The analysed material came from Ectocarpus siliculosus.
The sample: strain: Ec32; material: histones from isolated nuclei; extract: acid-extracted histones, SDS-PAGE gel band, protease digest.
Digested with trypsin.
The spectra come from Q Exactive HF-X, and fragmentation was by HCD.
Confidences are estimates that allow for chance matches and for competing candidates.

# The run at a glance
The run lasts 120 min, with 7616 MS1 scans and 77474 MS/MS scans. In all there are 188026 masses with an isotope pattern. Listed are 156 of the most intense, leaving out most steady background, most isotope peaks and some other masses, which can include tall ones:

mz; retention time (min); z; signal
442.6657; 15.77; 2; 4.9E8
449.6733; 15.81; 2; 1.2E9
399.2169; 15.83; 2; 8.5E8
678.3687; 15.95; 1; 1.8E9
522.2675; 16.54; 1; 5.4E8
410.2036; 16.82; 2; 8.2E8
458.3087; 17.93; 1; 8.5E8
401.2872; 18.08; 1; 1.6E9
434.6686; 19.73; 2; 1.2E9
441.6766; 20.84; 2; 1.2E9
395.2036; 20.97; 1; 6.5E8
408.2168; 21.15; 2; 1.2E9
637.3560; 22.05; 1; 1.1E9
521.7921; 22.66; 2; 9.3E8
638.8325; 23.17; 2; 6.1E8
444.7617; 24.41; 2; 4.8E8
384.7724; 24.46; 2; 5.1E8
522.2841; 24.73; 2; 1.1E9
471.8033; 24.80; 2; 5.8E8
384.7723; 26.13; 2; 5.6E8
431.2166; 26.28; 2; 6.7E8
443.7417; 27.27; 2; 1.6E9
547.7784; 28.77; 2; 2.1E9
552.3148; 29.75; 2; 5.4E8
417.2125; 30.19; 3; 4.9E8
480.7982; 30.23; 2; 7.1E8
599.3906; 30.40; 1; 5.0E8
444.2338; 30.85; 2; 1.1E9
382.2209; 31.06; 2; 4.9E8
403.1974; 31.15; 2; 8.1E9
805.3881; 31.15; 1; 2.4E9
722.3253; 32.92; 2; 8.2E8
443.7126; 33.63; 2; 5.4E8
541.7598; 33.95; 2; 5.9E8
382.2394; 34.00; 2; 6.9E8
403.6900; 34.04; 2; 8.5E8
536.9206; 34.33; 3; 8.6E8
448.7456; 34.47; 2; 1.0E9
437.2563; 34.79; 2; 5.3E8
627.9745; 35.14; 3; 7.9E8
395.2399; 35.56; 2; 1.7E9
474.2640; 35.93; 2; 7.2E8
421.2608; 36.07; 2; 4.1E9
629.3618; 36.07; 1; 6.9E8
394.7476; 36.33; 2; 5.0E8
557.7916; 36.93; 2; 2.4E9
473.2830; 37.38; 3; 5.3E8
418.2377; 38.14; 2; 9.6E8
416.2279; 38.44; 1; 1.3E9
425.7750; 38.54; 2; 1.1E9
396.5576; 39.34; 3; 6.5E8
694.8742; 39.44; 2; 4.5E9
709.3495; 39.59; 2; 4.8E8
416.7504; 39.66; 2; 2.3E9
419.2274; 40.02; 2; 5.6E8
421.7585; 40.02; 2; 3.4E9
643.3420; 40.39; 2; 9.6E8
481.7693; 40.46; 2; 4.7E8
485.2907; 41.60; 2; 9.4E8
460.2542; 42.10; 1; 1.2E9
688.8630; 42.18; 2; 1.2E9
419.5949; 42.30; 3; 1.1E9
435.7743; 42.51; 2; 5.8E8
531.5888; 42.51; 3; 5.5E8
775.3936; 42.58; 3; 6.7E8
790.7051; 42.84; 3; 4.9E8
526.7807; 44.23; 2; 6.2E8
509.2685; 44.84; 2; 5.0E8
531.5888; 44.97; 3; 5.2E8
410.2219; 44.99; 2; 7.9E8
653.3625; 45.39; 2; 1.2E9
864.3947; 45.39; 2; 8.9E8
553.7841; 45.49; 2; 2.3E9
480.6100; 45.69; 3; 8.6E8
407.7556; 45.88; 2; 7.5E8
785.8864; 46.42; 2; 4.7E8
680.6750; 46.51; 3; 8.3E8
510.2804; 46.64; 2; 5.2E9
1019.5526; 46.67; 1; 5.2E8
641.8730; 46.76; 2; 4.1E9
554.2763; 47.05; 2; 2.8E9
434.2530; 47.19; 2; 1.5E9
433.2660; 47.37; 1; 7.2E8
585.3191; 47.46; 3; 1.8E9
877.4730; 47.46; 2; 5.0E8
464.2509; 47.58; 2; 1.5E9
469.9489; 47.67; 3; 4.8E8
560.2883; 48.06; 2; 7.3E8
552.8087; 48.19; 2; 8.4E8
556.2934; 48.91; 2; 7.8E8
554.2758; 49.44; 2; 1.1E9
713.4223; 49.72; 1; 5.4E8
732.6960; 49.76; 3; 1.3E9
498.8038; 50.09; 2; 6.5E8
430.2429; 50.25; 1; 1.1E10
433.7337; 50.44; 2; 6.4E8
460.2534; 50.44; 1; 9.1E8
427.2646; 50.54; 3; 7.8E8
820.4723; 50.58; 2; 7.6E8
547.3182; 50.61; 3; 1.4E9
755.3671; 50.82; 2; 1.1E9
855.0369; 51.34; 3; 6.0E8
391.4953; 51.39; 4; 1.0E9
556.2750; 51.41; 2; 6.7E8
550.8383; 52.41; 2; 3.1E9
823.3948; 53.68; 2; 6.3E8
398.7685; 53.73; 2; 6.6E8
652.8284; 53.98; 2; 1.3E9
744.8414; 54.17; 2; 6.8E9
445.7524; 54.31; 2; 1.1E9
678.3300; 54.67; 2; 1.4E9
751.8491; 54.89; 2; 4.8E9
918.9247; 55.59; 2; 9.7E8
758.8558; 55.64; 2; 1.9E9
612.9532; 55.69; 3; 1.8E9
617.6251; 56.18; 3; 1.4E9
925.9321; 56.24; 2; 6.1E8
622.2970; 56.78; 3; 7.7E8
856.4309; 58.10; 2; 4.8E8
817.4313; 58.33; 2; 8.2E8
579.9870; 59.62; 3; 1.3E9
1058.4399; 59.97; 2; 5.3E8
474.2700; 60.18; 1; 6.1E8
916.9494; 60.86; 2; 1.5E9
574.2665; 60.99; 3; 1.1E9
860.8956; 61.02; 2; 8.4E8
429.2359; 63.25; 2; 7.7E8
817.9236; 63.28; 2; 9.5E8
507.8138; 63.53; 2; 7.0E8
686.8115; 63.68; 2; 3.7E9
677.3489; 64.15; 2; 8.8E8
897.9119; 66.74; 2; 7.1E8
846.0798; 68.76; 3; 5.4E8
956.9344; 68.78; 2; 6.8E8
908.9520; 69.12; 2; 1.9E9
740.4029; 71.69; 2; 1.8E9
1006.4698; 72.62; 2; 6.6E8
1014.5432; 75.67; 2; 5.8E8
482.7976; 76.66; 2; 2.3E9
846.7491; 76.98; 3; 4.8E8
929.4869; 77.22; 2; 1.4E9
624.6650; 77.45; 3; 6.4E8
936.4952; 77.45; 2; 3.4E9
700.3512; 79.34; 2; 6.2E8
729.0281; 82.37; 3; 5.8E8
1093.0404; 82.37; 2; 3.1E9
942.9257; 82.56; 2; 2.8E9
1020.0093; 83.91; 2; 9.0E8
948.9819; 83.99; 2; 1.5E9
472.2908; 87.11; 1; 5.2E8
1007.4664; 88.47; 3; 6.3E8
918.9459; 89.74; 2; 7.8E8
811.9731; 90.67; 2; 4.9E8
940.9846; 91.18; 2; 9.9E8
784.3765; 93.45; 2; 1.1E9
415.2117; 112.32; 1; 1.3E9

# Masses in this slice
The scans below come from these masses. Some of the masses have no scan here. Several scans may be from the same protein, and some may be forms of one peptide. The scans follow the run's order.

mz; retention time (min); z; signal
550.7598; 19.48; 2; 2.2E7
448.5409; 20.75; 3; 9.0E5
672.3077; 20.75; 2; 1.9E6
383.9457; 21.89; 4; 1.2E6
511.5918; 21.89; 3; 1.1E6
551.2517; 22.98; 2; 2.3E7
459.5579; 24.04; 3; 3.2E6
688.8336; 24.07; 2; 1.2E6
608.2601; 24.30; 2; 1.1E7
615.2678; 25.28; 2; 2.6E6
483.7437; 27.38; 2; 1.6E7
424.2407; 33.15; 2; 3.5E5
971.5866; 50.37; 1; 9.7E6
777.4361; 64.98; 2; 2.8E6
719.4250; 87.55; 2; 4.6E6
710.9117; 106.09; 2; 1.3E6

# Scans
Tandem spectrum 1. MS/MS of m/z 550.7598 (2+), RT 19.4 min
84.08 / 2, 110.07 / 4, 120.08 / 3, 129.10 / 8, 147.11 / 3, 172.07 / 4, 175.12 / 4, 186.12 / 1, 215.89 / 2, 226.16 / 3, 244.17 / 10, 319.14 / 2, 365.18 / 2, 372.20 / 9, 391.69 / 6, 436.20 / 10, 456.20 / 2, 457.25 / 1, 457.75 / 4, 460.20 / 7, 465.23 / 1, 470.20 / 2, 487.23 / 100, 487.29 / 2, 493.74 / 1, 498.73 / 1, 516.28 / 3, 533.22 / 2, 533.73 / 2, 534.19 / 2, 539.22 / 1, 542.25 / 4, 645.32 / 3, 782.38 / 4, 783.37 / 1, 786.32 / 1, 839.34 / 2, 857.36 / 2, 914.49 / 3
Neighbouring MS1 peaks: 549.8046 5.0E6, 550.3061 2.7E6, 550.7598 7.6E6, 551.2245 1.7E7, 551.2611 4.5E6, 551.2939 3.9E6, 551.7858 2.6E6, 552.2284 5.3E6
Ions assigned: y1 at 147.11; y2 at 244.17; y6 at 516.28; y7 at 645.32; y8 at 782.38; y8++ at 391.69; y9++ at 465.23; y10++ at 493.74; b2 at 172.07; b3 at 319.14; b4 at 456.20; b8 at 786.32; b9 at 857.36; y1-H2O at 129.10; y2-H2O at 226.16; b9-H2O at 839.34; prec-NH3++ at 542.25; imm(K-NH3) at 84.08; imm(H) at 110.07; imm(F) at 120.08
Possible peptides:
* NGFHEGGSAPK (99%)
Protein: Ribosomal protein L37 (Esi_0108_0010, D7FHF6)

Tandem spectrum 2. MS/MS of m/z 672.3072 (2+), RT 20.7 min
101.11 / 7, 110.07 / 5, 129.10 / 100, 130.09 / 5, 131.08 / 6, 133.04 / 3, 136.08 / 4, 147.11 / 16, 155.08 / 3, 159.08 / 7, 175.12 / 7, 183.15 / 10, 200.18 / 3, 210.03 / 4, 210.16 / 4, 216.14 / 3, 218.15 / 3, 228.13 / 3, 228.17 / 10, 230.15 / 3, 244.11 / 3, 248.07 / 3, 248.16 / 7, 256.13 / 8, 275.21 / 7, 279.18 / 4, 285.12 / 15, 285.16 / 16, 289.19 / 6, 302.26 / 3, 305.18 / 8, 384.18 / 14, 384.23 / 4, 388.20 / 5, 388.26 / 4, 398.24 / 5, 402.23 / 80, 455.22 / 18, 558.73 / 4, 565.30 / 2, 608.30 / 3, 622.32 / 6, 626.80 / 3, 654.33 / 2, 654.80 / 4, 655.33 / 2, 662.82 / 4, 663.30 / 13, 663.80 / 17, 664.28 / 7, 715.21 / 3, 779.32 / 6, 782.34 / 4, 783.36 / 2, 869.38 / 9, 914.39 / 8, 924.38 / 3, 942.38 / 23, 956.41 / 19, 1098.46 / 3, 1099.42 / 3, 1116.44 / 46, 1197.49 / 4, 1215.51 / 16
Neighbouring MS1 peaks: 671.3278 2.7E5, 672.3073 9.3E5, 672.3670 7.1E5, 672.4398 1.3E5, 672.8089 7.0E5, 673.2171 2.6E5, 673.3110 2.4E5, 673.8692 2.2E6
Ions assigned: y1 at 147.11; y2 at 248.16; y3 at 305.18; y4 at 402.23; y5 at 565.30; y6 at 622.32; y7 at 782.34; y8 at 869.38; y9 at 956.41; y10 at 1116.44; y10++ at 558.73; y11 at 1215.51; b2 at 228.17; b3 at 388.20; b7 at 779.32; b8 at 942.38; b11 at 1197.49; y1-H2O at 129.10; y1-NH3 at 130.09; y2-H2O at 230.15; y10-NH3 at 1099.42; b2-H2O at 210.16; a1 at 101.11; a2 at 200.18; a8 at 914.39; prec-H2O++ at 663.30; prec-NH3++ at 663.80; GT-CO internal at 131.08; PG internal at 155.08; GT internal at 159.08; C[Carbamidomethyl]S internal at 248.07; PGT internal at 256.13; imm(C(cam)) at 133.04; imm(Y) at 136.08
Possible peptides:
* KVC[Carbamidomethyl]SSC[Carbamidomethyl]GYPGTK (99%)
Protein: Ribosomal protein L37 (Esi_0108_0010, D7FHF6)

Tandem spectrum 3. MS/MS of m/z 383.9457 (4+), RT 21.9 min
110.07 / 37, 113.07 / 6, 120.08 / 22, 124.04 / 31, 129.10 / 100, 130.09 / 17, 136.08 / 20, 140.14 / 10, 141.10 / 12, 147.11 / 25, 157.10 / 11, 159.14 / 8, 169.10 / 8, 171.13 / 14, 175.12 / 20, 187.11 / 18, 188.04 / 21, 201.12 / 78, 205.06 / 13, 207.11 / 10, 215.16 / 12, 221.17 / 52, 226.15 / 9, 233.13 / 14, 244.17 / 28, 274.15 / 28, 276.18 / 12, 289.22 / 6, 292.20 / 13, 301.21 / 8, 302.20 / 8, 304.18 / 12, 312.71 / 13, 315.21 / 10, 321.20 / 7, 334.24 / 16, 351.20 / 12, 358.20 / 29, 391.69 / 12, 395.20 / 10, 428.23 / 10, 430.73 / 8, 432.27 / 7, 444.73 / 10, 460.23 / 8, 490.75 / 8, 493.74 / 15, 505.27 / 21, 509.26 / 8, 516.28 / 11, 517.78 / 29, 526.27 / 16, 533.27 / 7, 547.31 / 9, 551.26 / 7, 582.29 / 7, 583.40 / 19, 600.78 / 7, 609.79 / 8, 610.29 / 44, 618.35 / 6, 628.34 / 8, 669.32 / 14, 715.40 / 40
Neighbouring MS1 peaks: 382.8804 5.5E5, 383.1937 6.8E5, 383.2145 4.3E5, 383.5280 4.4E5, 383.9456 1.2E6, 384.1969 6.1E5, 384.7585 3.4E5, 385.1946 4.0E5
Compared with scan 1, the neutral mass is about 432.25 Da heavier. Shared peaks include that scan's y1, y2, y6, y8++ and y10++.
Ions assigned: y1 at 147.11; y2 at 244.17; y3 at 315.21; y6 at 516.28; y8++ at 391.69; y10++ at 493.74; y11++ at 551.26; b2 at 304.18; b3 at 432.27; b4++ at 274.15; b7++ at 444.73; b11++ at 609.79; y1-H2O at 129.10; y1-NH3 at 130.09; y2-H2O at 226.15; b11-H2O++ at 600.78; a2 at 276.18; imm(H) at 110.07; imm(F) at 120.08
Possible peptides:
* RFKN[Deamidated]GFHEGGSAPK (99%)
Protein: Ribosomal protein L37 (Esi_0108_0010, D7FHF6)

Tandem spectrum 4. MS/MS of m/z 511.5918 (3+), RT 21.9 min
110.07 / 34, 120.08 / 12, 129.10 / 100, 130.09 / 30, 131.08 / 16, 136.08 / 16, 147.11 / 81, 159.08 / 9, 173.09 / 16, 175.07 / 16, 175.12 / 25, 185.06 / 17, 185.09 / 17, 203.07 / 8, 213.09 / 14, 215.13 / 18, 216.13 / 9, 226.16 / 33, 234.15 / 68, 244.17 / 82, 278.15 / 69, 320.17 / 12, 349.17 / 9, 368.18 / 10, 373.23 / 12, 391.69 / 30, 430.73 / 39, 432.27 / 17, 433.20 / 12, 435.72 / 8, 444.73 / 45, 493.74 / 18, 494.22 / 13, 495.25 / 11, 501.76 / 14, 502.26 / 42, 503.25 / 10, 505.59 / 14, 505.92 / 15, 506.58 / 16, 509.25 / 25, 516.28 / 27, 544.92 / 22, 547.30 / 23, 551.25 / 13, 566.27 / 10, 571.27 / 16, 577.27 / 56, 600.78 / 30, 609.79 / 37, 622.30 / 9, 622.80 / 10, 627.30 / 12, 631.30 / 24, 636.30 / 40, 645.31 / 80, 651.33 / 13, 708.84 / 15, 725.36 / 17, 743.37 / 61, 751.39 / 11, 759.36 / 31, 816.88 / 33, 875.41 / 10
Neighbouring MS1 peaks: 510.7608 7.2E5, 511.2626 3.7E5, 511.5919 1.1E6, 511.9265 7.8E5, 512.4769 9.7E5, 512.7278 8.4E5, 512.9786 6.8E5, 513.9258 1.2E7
Same neutral mass as scan 3, at another charge and at about the same time. The peaks in common include that scan's b7++, b11++, y1, y2, y6, y8++, y10++ and y11++.
Ions assigned: y1 at 147.11; y2 at 244.17; y6 at 516.28; y8++ at 391.69; y10++ at 493.74; y11++ at 551.25; b3 at 432.27; b4 at 547.30; b6 at 751.39; b7++ at 444.73; b8++ at 509.25; b10++ at 566.27; b11++ at 609.79; y1-H2O at 129.10; y1-NH3 at 130.09; y2-H2O at 226.16; b7-H2O++ at 435.72; b11-H2O++ at 600.78; b12-H2O++ at 636.30; prec-H2O+++ at 505.59; prec-NH3+++ at 505.92; SA-CO internal at 131.08; SA internal at 159.08; imm(H) at 110.07; imm(F) at 120.08
Possible peptides:
* RFKN[Deamidated]GFHEGGSAPK (99%)
Protein: Ribosomal protein L37 (Esi_0108_0010, D7FHF6)

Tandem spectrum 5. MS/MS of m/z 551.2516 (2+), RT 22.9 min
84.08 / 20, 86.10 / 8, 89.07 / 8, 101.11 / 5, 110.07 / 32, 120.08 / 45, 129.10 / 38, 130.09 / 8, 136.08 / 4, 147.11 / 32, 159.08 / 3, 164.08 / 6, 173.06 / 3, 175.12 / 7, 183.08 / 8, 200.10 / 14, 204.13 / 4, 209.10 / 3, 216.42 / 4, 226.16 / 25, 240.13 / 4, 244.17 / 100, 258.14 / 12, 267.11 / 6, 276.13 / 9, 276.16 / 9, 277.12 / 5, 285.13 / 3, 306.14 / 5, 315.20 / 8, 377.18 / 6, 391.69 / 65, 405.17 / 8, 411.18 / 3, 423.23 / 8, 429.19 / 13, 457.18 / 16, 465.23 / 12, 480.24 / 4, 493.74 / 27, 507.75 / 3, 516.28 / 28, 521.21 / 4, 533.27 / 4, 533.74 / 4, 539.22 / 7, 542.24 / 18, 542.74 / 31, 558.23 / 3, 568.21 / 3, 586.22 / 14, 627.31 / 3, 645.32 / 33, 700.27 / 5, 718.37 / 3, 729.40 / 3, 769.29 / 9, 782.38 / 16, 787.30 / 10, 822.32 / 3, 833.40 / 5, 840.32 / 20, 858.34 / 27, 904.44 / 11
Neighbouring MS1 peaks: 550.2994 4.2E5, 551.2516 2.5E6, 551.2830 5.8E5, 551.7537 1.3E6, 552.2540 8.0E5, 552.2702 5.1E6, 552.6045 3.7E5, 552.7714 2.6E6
Relative to scan 1, the neutral mass is about 0.98 Da heavier. The peaks in common include scan 1's y1, y2, y6, y7, y8, y8++, y9++ and y10++. Shifted by that mass: scan 1's b2 to 173.06, b4 to 457.18, b8 to 787.30, b9 to 858.34.
Ions assigned: y1 at 147.11; y2 at 244.17; y3 at 315.20; y6 at 516.28; y7 at 645.32; y8 at 782.38; y8++ at 391.69; y9++ at 465.23; y10++ at 493.74; b2 at 173.06; b4 at 457.18; b5 at 586.22; b7 at 700.27; b8 at 787.30; b9 at 858.34; y1-H2O at 129.10; y1-NH3 at 130.09; y2-H2O at 226.16; y7-H2O at 627.31; b8-H2O at 769.29; b9-H2O at 840.32; a4 at 429.19; a5 at 558.23; prec-H2O++ at 542.24; prec-NH3++ at 542.74; SA internal at 159.08; HE internal at 267.11; FH internal at 285.13; imm(K-NH3) at 84.08; imm(K) at 101.11; imm(H) at 110.07; imm(F) at 120.08
Possible peptides:
* N[Deamidated]GFHEGGSAPK (99%)
Protein: Ribosomal protein L37 (Esi_0108_0010, D7FHF6)

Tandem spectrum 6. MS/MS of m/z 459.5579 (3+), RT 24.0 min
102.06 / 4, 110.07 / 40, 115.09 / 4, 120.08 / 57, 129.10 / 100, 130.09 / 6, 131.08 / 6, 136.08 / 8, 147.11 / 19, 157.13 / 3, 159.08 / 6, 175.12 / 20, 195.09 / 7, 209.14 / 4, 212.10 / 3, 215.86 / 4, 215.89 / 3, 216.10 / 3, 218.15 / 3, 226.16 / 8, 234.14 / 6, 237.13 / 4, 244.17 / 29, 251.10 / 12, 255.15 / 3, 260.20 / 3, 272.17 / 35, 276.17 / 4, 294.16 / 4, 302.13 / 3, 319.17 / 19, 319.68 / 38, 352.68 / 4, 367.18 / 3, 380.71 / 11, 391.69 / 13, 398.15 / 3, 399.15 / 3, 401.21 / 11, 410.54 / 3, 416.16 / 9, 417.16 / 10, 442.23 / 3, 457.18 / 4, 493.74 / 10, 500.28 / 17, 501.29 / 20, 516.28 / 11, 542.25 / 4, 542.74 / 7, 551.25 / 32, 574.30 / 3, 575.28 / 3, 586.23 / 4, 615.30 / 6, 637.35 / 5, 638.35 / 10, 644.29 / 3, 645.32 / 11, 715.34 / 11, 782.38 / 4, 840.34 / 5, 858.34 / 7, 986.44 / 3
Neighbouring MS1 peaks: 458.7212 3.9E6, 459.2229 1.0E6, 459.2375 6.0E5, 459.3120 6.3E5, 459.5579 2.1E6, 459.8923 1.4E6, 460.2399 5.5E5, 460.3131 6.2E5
Against scan 4, this peptide measures about 156.10 Da lighter. Shared peaks include scan 4's y1, y2, y8++, y10++ and y11++. Shifted by that mass: scan 4's b3 to 276.17 (b2 here).
Ions assigned: y1 at 147.11; y2 at 244.17; y7 at 645.32; y8 at 782.38; y8++ at 391.69; y10++ at 493.74; y11++ at 551.25; y12++ at 615.30; y12+++ at 410.54; b2 at 276.17; y1-H2O at 129.10; y1-NH3 at 130.09; y2-H2O at 226.16; y5-NH3 at 442.23; y11-H2O++ at 542.25; y11-NH3++ at 542.74; b4-NH3++ at 216.10; N[Deamidated]GFH internal at 457.18; imm(E) at 102.06; imm(H) at 110.07; imm(F) at 120.08
Possible peptides:
* FKN[Deamidated]GFHEGGSAPK (99%)
Protein: Ribosomal protein L37 (Esi_0108_0010, D7FHF6)

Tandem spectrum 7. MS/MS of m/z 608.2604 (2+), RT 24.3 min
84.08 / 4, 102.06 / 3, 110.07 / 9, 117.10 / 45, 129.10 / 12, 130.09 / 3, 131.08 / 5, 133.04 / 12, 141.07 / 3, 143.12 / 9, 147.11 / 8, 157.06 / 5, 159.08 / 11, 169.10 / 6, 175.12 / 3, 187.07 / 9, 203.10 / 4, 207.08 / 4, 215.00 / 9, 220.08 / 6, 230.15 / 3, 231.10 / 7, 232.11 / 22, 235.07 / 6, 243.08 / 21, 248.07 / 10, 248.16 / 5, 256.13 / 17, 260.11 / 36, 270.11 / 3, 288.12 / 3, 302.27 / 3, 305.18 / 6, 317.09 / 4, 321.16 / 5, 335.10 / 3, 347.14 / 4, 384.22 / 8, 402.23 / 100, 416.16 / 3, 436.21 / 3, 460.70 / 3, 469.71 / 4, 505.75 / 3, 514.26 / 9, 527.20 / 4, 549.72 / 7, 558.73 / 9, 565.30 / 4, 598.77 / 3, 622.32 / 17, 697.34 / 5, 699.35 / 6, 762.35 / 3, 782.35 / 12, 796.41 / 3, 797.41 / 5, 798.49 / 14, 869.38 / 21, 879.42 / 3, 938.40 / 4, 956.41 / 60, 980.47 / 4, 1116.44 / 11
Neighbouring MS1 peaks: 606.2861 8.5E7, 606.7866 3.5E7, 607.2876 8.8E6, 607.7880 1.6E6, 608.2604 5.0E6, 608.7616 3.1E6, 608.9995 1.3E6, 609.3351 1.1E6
Against scan 2, this peptide measures about 128.09 Da lighter. Shared peaks include that scan's y4, y5, y6, y7, y8, y9, y10 and y10++. Moved by the same mass: scan 2's b3 to 260.11 (b2 here).
Ions assigned: y1 at 147.11; y2 at 248.16; y3 at 305.18; y4 at 402.23; y5 at 565.30; y6 at 622.32; y7 at 782.35; y8 at 869.38; y9 at 956.41; y10 at 1116.44; y10++ at 558.73; b2 at 260.11; b3 at 347.14; y1-H2O at 129.10; y1-NH3 at 130.09; y2-H2O at 230.15; y4-H2O at 384.22; y9-H2O at 938.40; y9-H2O++ at 469.71; y10-H2O++ at 549.72; b4-H2O at 416.16; a2 at 232.11; GT-CO internal at 131.08; GT-H2O internal at 141.07; GT internal at 159.08; C[Carbamidomethyl]S-CO internal at 220.08; C[Carbamidomethyl]S internal at 248.07; PGT internal at 256.13; C[Carbamidomethyl]SS-H2O internal at 317.09; C[Carbamidomethyl]SS internal at 335.10; imm(K-NH3) at 84.08; imm(C(cam)) at 133.04
Possible peptides:
* VC[Carbamidomethyl]SSC[Carbamidomethyl]GYPGTK (99%)
Protein: Ribosomal protein L37 (Esi_0108_0010, D7FHF6)

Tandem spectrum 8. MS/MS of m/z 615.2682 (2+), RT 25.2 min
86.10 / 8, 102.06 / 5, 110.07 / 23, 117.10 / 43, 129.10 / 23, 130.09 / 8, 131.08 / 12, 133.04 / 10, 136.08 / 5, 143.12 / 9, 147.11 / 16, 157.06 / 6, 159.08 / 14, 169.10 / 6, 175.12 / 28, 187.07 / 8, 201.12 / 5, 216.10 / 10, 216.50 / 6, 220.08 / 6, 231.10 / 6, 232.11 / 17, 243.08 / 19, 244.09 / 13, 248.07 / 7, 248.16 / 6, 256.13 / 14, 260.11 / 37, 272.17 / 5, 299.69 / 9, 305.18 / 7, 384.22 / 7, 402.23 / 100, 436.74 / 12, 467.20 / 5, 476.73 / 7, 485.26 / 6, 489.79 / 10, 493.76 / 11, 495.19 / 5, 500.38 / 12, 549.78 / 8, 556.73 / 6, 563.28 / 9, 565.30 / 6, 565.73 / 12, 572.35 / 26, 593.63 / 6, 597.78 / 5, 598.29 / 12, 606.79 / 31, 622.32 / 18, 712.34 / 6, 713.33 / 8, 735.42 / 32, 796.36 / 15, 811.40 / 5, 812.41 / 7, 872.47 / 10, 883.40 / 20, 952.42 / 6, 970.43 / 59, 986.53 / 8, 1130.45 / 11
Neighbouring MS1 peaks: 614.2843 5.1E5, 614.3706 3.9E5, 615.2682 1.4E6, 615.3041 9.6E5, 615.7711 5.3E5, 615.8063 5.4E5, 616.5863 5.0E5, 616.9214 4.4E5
Against scan 7, the neutral mass is about 14.02 Da heavier. Recurring here: scan 7's b2, y1, y2, y3, y4, y5 and y6. Moved by the same mass, divided by the ion's charge: that scan's y7 to 796.36, y8 to 883.40, y9 to 970.43, y10 to 1130.45, y10++ to 565.73.
Ions assigned: y1 at 147.11; y2 at 248.16; y3 at 305.18; y4 at 402.23; y5 at 565.30; y6 at 622.32; y7 at 796.36; y8 at 883.40; y9 at 970.43; y10 at 1130.45; y10++ at 565.73; b2 at 260.11; y1-H2O at 129.10; y1-NH3 at 130.09; y4-H2O at 384.22; y9-H2O at 952.42; y10-H2O++ at 556.73; a2 at 232.11; PGT internal at 256.13; imm(C(cam)) at 133.04; imm(Y) at 136.08
Possible peptides:
* VC[Carbamidomethyl]SSC[Propionamide]GYPGTK (90%)
Protein: Ribosomal protein L37 (Esi_0108_0010, D7FHF6)

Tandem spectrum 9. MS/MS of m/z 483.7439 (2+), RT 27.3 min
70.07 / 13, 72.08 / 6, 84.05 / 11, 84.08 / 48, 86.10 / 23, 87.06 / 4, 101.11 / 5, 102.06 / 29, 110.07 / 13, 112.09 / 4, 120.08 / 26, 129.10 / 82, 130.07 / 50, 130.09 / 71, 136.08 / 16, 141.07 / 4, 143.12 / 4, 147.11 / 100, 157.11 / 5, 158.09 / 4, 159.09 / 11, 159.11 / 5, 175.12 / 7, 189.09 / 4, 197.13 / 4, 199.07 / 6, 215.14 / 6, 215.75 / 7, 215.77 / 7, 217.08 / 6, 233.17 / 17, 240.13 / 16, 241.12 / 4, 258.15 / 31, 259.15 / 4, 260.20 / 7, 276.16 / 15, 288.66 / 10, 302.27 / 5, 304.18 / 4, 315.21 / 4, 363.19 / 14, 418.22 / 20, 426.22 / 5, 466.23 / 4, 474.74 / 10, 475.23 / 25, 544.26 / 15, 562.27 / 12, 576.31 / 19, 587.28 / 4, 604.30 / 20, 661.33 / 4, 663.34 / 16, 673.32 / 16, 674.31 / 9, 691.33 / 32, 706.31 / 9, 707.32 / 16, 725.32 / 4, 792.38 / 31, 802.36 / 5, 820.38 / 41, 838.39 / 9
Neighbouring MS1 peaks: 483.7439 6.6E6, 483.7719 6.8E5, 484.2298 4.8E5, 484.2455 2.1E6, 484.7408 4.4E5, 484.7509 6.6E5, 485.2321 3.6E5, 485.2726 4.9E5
Ions assigned: y1 at 147.11; y2 at 276.16; y3 at 363.19; b2 at 304.18; b3 at 418.22; b4 at 604.30; b5 at 691.33; b6 at 820.38; y1-H2O at 129.10; y1-NH3 at 130.09; y2-H2O at 258.15; b4-NH3 at 587.28; b5-H2O at 673.32; b5-NH3 at 674.31; a4 at 576.31; a5 at 663.34; a6 at 792.38; prec-H2O++ at 474.74; prec-NH3++ at 475.23; SE-CO internal at 189.09; SE-H2O internal at 199.07; SE internal at 217.08; imm(E-H2O) at 84.05; imm(K-NH3) at 84.08; imm(N) at 87.06; imm(K) at 101.11; imm(E) at 102.06; imm(R-NH3) at 112.09; imm(F) at 120.08; imm(W) at 159.09
Possible peptides:
* RFNWSEK (99%)
Protein: Ribosomal protein L37 (Esi_0108_0010, D7FHF6)

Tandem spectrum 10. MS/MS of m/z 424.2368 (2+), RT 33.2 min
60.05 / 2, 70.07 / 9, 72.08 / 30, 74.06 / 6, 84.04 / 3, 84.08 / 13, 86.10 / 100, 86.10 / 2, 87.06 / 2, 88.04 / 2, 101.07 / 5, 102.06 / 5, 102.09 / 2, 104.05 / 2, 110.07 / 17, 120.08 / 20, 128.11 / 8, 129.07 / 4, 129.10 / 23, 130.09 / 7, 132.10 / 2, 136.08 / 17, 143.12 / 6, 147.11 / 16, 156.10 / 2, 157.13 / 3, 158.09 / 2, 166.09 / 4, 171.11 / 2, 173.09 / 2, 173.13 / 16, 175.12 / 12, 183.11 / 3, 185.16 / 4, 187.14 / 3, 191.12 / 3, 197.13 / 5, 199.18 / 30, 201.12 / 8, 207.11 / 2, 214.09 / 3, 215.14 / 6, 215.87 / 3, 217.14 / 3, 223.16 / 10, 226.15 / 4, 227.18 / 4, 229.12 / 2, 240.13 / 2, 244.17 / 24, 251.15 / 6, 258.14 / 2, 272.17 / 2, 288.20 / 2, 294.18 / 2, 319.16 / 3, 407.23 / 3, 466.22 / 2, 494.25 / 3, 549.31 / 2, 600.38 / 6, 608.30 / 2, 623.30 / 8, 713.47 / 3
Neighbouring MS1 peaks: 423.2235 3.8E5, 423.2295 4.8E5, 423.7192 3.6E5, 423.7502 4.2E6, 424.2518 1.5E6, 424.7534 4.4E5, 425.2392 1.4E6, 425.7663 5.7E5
Ions assigned: no ion series assigned
Possible peptides: no confident match

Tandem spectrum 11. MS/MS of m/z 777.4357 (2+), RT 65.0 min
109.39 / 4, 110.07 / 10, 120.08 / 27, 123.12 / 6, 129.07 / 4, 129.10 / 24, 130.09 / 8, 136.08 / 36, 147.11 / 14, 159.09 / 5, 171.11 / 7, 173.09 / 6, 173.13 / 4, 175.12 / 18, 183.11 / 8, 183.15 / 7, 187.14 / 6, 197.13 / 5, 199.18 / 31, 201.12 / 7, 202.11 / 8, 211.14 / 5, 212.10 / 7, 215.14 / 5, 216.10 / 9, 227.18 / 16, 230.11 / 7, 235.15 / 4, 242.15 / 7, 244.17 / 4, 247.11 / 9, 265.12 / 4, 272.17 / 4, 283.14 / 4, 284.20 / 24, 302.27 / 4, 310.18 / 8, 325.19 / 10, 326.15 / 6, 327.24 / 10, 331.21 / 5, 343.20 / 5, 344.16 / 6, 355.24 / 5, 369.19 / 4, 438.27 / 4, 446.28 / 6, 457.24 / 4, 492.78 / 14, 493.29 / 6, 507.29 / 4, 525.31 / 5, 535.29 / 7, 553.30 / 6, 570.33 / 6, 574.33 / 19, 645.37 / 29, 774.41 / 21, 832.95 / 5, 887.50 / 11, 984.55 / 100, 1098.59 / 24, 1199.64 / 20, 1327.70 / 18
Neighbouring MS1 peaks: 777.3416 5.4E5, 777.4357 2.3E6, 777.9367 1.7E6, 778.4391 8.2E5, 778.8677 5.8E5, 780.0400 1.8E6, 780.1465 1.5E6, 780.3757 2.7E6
Ions assigned: y1 at 175.12; y4 at 446.28; y6 at 574.33; y7 at 645.37; y8 at 774.41; y9 at 887.50; y10 at 984.55; y10++ at 492.78; y11 at 1098.59; y12 at 1199.64; y14 at 1327.70; b2 at 227.18; b3 at 284.20; b4 at 355.24; b6 at 570.33; b5-H2O at 438.27; b6-NH3 at 553.30; a2 at 199.18; a4 at 327.24; GA internal at 129.07; LG internal at 171.11; AT internal at 173.09; PL-CO internal at 183.15; TI-CO internal at 187.14; TI-H2O internal at 197.13; PL internal at 211.14; NP internal at 212.10; TI internal at 215.14; TN internal at 216.10; GAT internal at 230.11; LGA internal at 242.15; NPL internal at 325.19; LGAT internal at 343.20; GATN internal at 344.16
Possible peptides:
* LLGATNPLEAGAGTIR (99%)
Protein: Nucleoside diphosphate kinase (Esi_0320_0010, D7FX86)

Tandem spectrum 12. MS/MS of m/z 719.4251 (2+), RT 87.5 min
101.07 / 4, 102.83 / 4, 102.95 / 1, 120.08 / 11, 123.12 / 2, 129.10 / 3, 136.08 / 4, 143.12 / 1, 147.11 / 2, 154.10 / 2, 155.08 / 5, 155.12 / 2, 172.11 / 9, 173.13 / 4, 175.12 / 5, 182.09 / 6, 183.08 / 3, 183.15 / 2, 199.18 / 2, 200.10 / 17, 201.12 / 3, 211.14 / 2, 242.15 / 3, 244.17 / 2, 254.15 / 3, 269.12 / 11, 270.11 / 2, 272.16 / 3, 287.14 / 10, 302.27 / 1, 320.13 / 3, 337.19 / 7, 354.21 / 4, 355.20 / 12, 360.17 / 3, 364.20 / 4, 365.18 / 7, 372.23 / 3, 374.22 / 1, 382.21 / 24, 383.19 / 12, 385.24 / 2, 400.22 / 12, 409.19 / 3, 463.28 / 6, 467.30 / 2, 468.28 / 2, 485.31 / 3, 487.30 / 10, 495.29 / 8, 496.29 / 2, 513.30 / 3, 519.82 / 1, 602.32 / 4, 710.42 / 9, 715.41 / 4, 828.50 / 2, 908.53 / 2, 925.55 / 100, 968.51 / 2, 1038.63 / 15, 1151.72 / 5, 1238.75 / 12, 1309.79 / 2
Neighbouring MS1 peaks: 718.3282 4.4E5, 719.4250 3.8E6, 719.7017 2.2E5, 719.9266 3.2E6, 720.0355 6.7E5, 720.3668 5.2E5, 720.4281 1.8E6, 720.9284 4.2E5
Ions assigned: y1 at 175.12; y3 at 374.22; y4 at 487.30; y5 at 602.32; y6 at 715.41; y7 at 828.50; y8 at 925.55; y8++ at 463.28; y9 at 1038.63; y9++ at 519.82; y10 at 1151.72; y11 at 1238.75; y12 at 1309.79; b2 at 200.10; b3 at 287.14; b4 at 400.22; b5 at 513.30; y8-NH3 at 908.53; b2-H2O at 182.09; b2-NH3 at 183.08; b3-H2O at 269.12; b3-NH3 at 270.11; b4-H2O at 382.21; b4-NH3 at 383.19; b5-H2O at 495.29; a1 at 101.07; a2 at 172.11; a4 at 372.23; a5 at 485.31; prec-H2O++ at 710.42; SI-CO internal at 173.13; IP-CO internal at 183.15; SI internal at 201.12; IP internal at 211.14; ASI-H2O internal at 254.15; ASI internal at 272.16; ASII internal at 385.24
Possible peptides:
* QASIIPLLDLAQR (99%)
Protein: NUOE homolog, NADH dehydrogenase (Ubiquinone) subunit (NUOE, D8LSE6)

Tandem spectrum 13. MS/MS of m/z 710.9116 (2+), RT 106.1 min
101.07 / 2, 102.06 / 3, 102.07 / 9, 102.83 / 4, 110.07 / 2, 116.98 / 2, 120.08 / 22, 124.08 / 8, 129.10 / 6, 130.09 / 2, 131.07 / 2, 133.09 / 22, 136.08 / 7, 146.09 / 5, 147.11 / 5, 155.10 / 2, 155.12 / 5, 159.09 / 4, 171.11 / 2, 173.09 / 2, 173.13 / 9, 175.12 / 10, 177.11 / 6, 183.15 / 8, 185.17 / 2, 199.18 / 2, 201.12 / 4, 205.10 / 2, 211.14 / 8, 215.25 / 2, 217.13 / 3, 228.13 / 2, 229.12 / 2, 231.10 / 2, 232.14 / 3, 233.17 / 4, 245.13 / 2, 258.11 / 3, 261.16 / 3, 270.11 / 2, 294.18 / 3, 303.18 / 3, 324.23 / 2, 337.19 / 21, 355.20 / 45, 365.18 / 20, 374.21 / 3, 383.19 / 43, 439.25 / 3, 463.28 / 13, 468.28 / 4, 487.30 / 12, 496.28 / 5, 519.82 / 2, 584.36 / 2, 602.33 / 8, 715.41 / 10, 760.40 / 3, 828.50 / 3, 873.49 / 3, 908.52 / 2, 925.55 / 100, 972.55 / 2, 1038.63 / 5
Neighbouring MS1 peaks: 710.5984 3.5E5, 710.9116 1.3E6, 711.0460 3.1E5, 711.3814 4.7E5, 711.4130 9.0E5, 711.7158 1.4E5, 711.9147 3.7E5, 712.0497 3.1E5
Relative to scan 12, the neutral mass is about 17.03 Da lighter. Recurring here: that scan's y4, y5, y6, y7, y8, y8++, y9 and y9++. Shifted by that mass: that scan's b3 to 270.11, b4 to 383.19, b5 to 496.28.
Ions assigned: y1 at 175.12; y2 at 303.18; y3 at 374.21; y4 at 487.30; y5 at 602.33; y6 at 715.41; y7 at 828.50; y8 at 925.55; y8++ at 463.28; y9 at 1038.63; y9++ at 519.82; b3 at 270.11; b4 at 383.19; b5 at 496.28; y8-NH3 at 908.52; b4-H2O at 365.18; a4 at 355.20; a5 at 468.28; SI-CO internal at 173.13; IP-CO internal at 183.15; SI internal at 201.12; IP internal at 211.14; LD internal at 229.12; IIP internal at 324.23; PLLD internal at 439.25; imm(Q) at 101.07
Possible peptides:
* [Gln->pyro-Glu]-QASIIPLLDLAQR (99%)
Protein: NUOE homolog, NADH dehydrogenase (Ubiquinone) subunit (NUOE, D8LSE6)

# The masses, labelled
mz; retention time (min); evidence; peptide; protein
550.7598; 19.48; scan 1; NGFHEGGSAPK; Ribosomal protein L37 (D7FHF6)
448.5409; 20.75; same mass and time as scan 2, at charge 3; KVC[Carbamidomethyl]SSC[Carbamidomethyl]GYPGTK; Ribosomal protein L37 (D7FHF6)
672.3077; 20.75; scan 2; KVC[Carbamidomethyl]SSC[Carbamidomethyl]GYPGTK; Ribosomal protein L37 (D7FHF6)
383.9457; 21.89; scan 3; RFKN[Deamidated]GFHEGGSAPK; Ribosomal protein L37 (D7FHF6)
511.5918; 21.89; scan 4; RFKN[Deamidated]GFHEGGSAPK; Ribosomal protein L37 (D7FHF6)
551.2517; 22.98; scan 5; N[Deamidated]GFHEGGSAPK; Ribosomal protein L37 (D7FHF6)
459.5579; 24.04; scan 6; FKN[Deamidated]GFHEGGSAPK; Ribosomal protein L37 (D7FHF6)
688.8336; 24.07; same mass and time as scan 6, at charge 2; FKN[Deamidated]GFHEGGSAPK; Ribosomal protein L37 (D7FHF6)
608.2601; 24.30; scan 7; VC[Carbamidomethyl]SSC[Carbamidomethyl]GYPGTK; Ribosomal protein L37 (D7FHF6)
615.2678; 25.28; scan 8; VC[Carbamidomethyl]SSC[Propionamide]GYPGTK; Ribosomal protein L37 (D7FHF6)
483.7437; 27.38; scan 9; RFNWSEK; Ribosomal protein L37 (D7FHF6)
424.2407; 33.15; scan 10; unknown; -
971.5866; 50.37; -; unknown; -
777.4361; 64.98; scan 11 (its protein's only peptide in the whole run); LLGATNPLEAGAGTIR; Nucleoside diphosphate kinase (D7FX86) (rests on one peptide)
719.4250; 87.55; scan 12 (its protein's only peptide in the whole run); QASIIPLLDLAQR; NUOE (rests on one peptide)
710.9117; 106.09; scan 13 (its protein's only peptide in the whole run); [Gln->pyro-Glu]-QASIIPLLDLAQR; NUOE (rests on one peptide)

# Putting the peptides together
- Scans 1, 2, 3, 4, 5, 6, 7, 8 and 9: 6 peptides of Ribosomal protein L37 (Esi_0108_0010, D7FHF6). These scans cover residues 32-43, 46-52 and 73-86 of its 92 residues.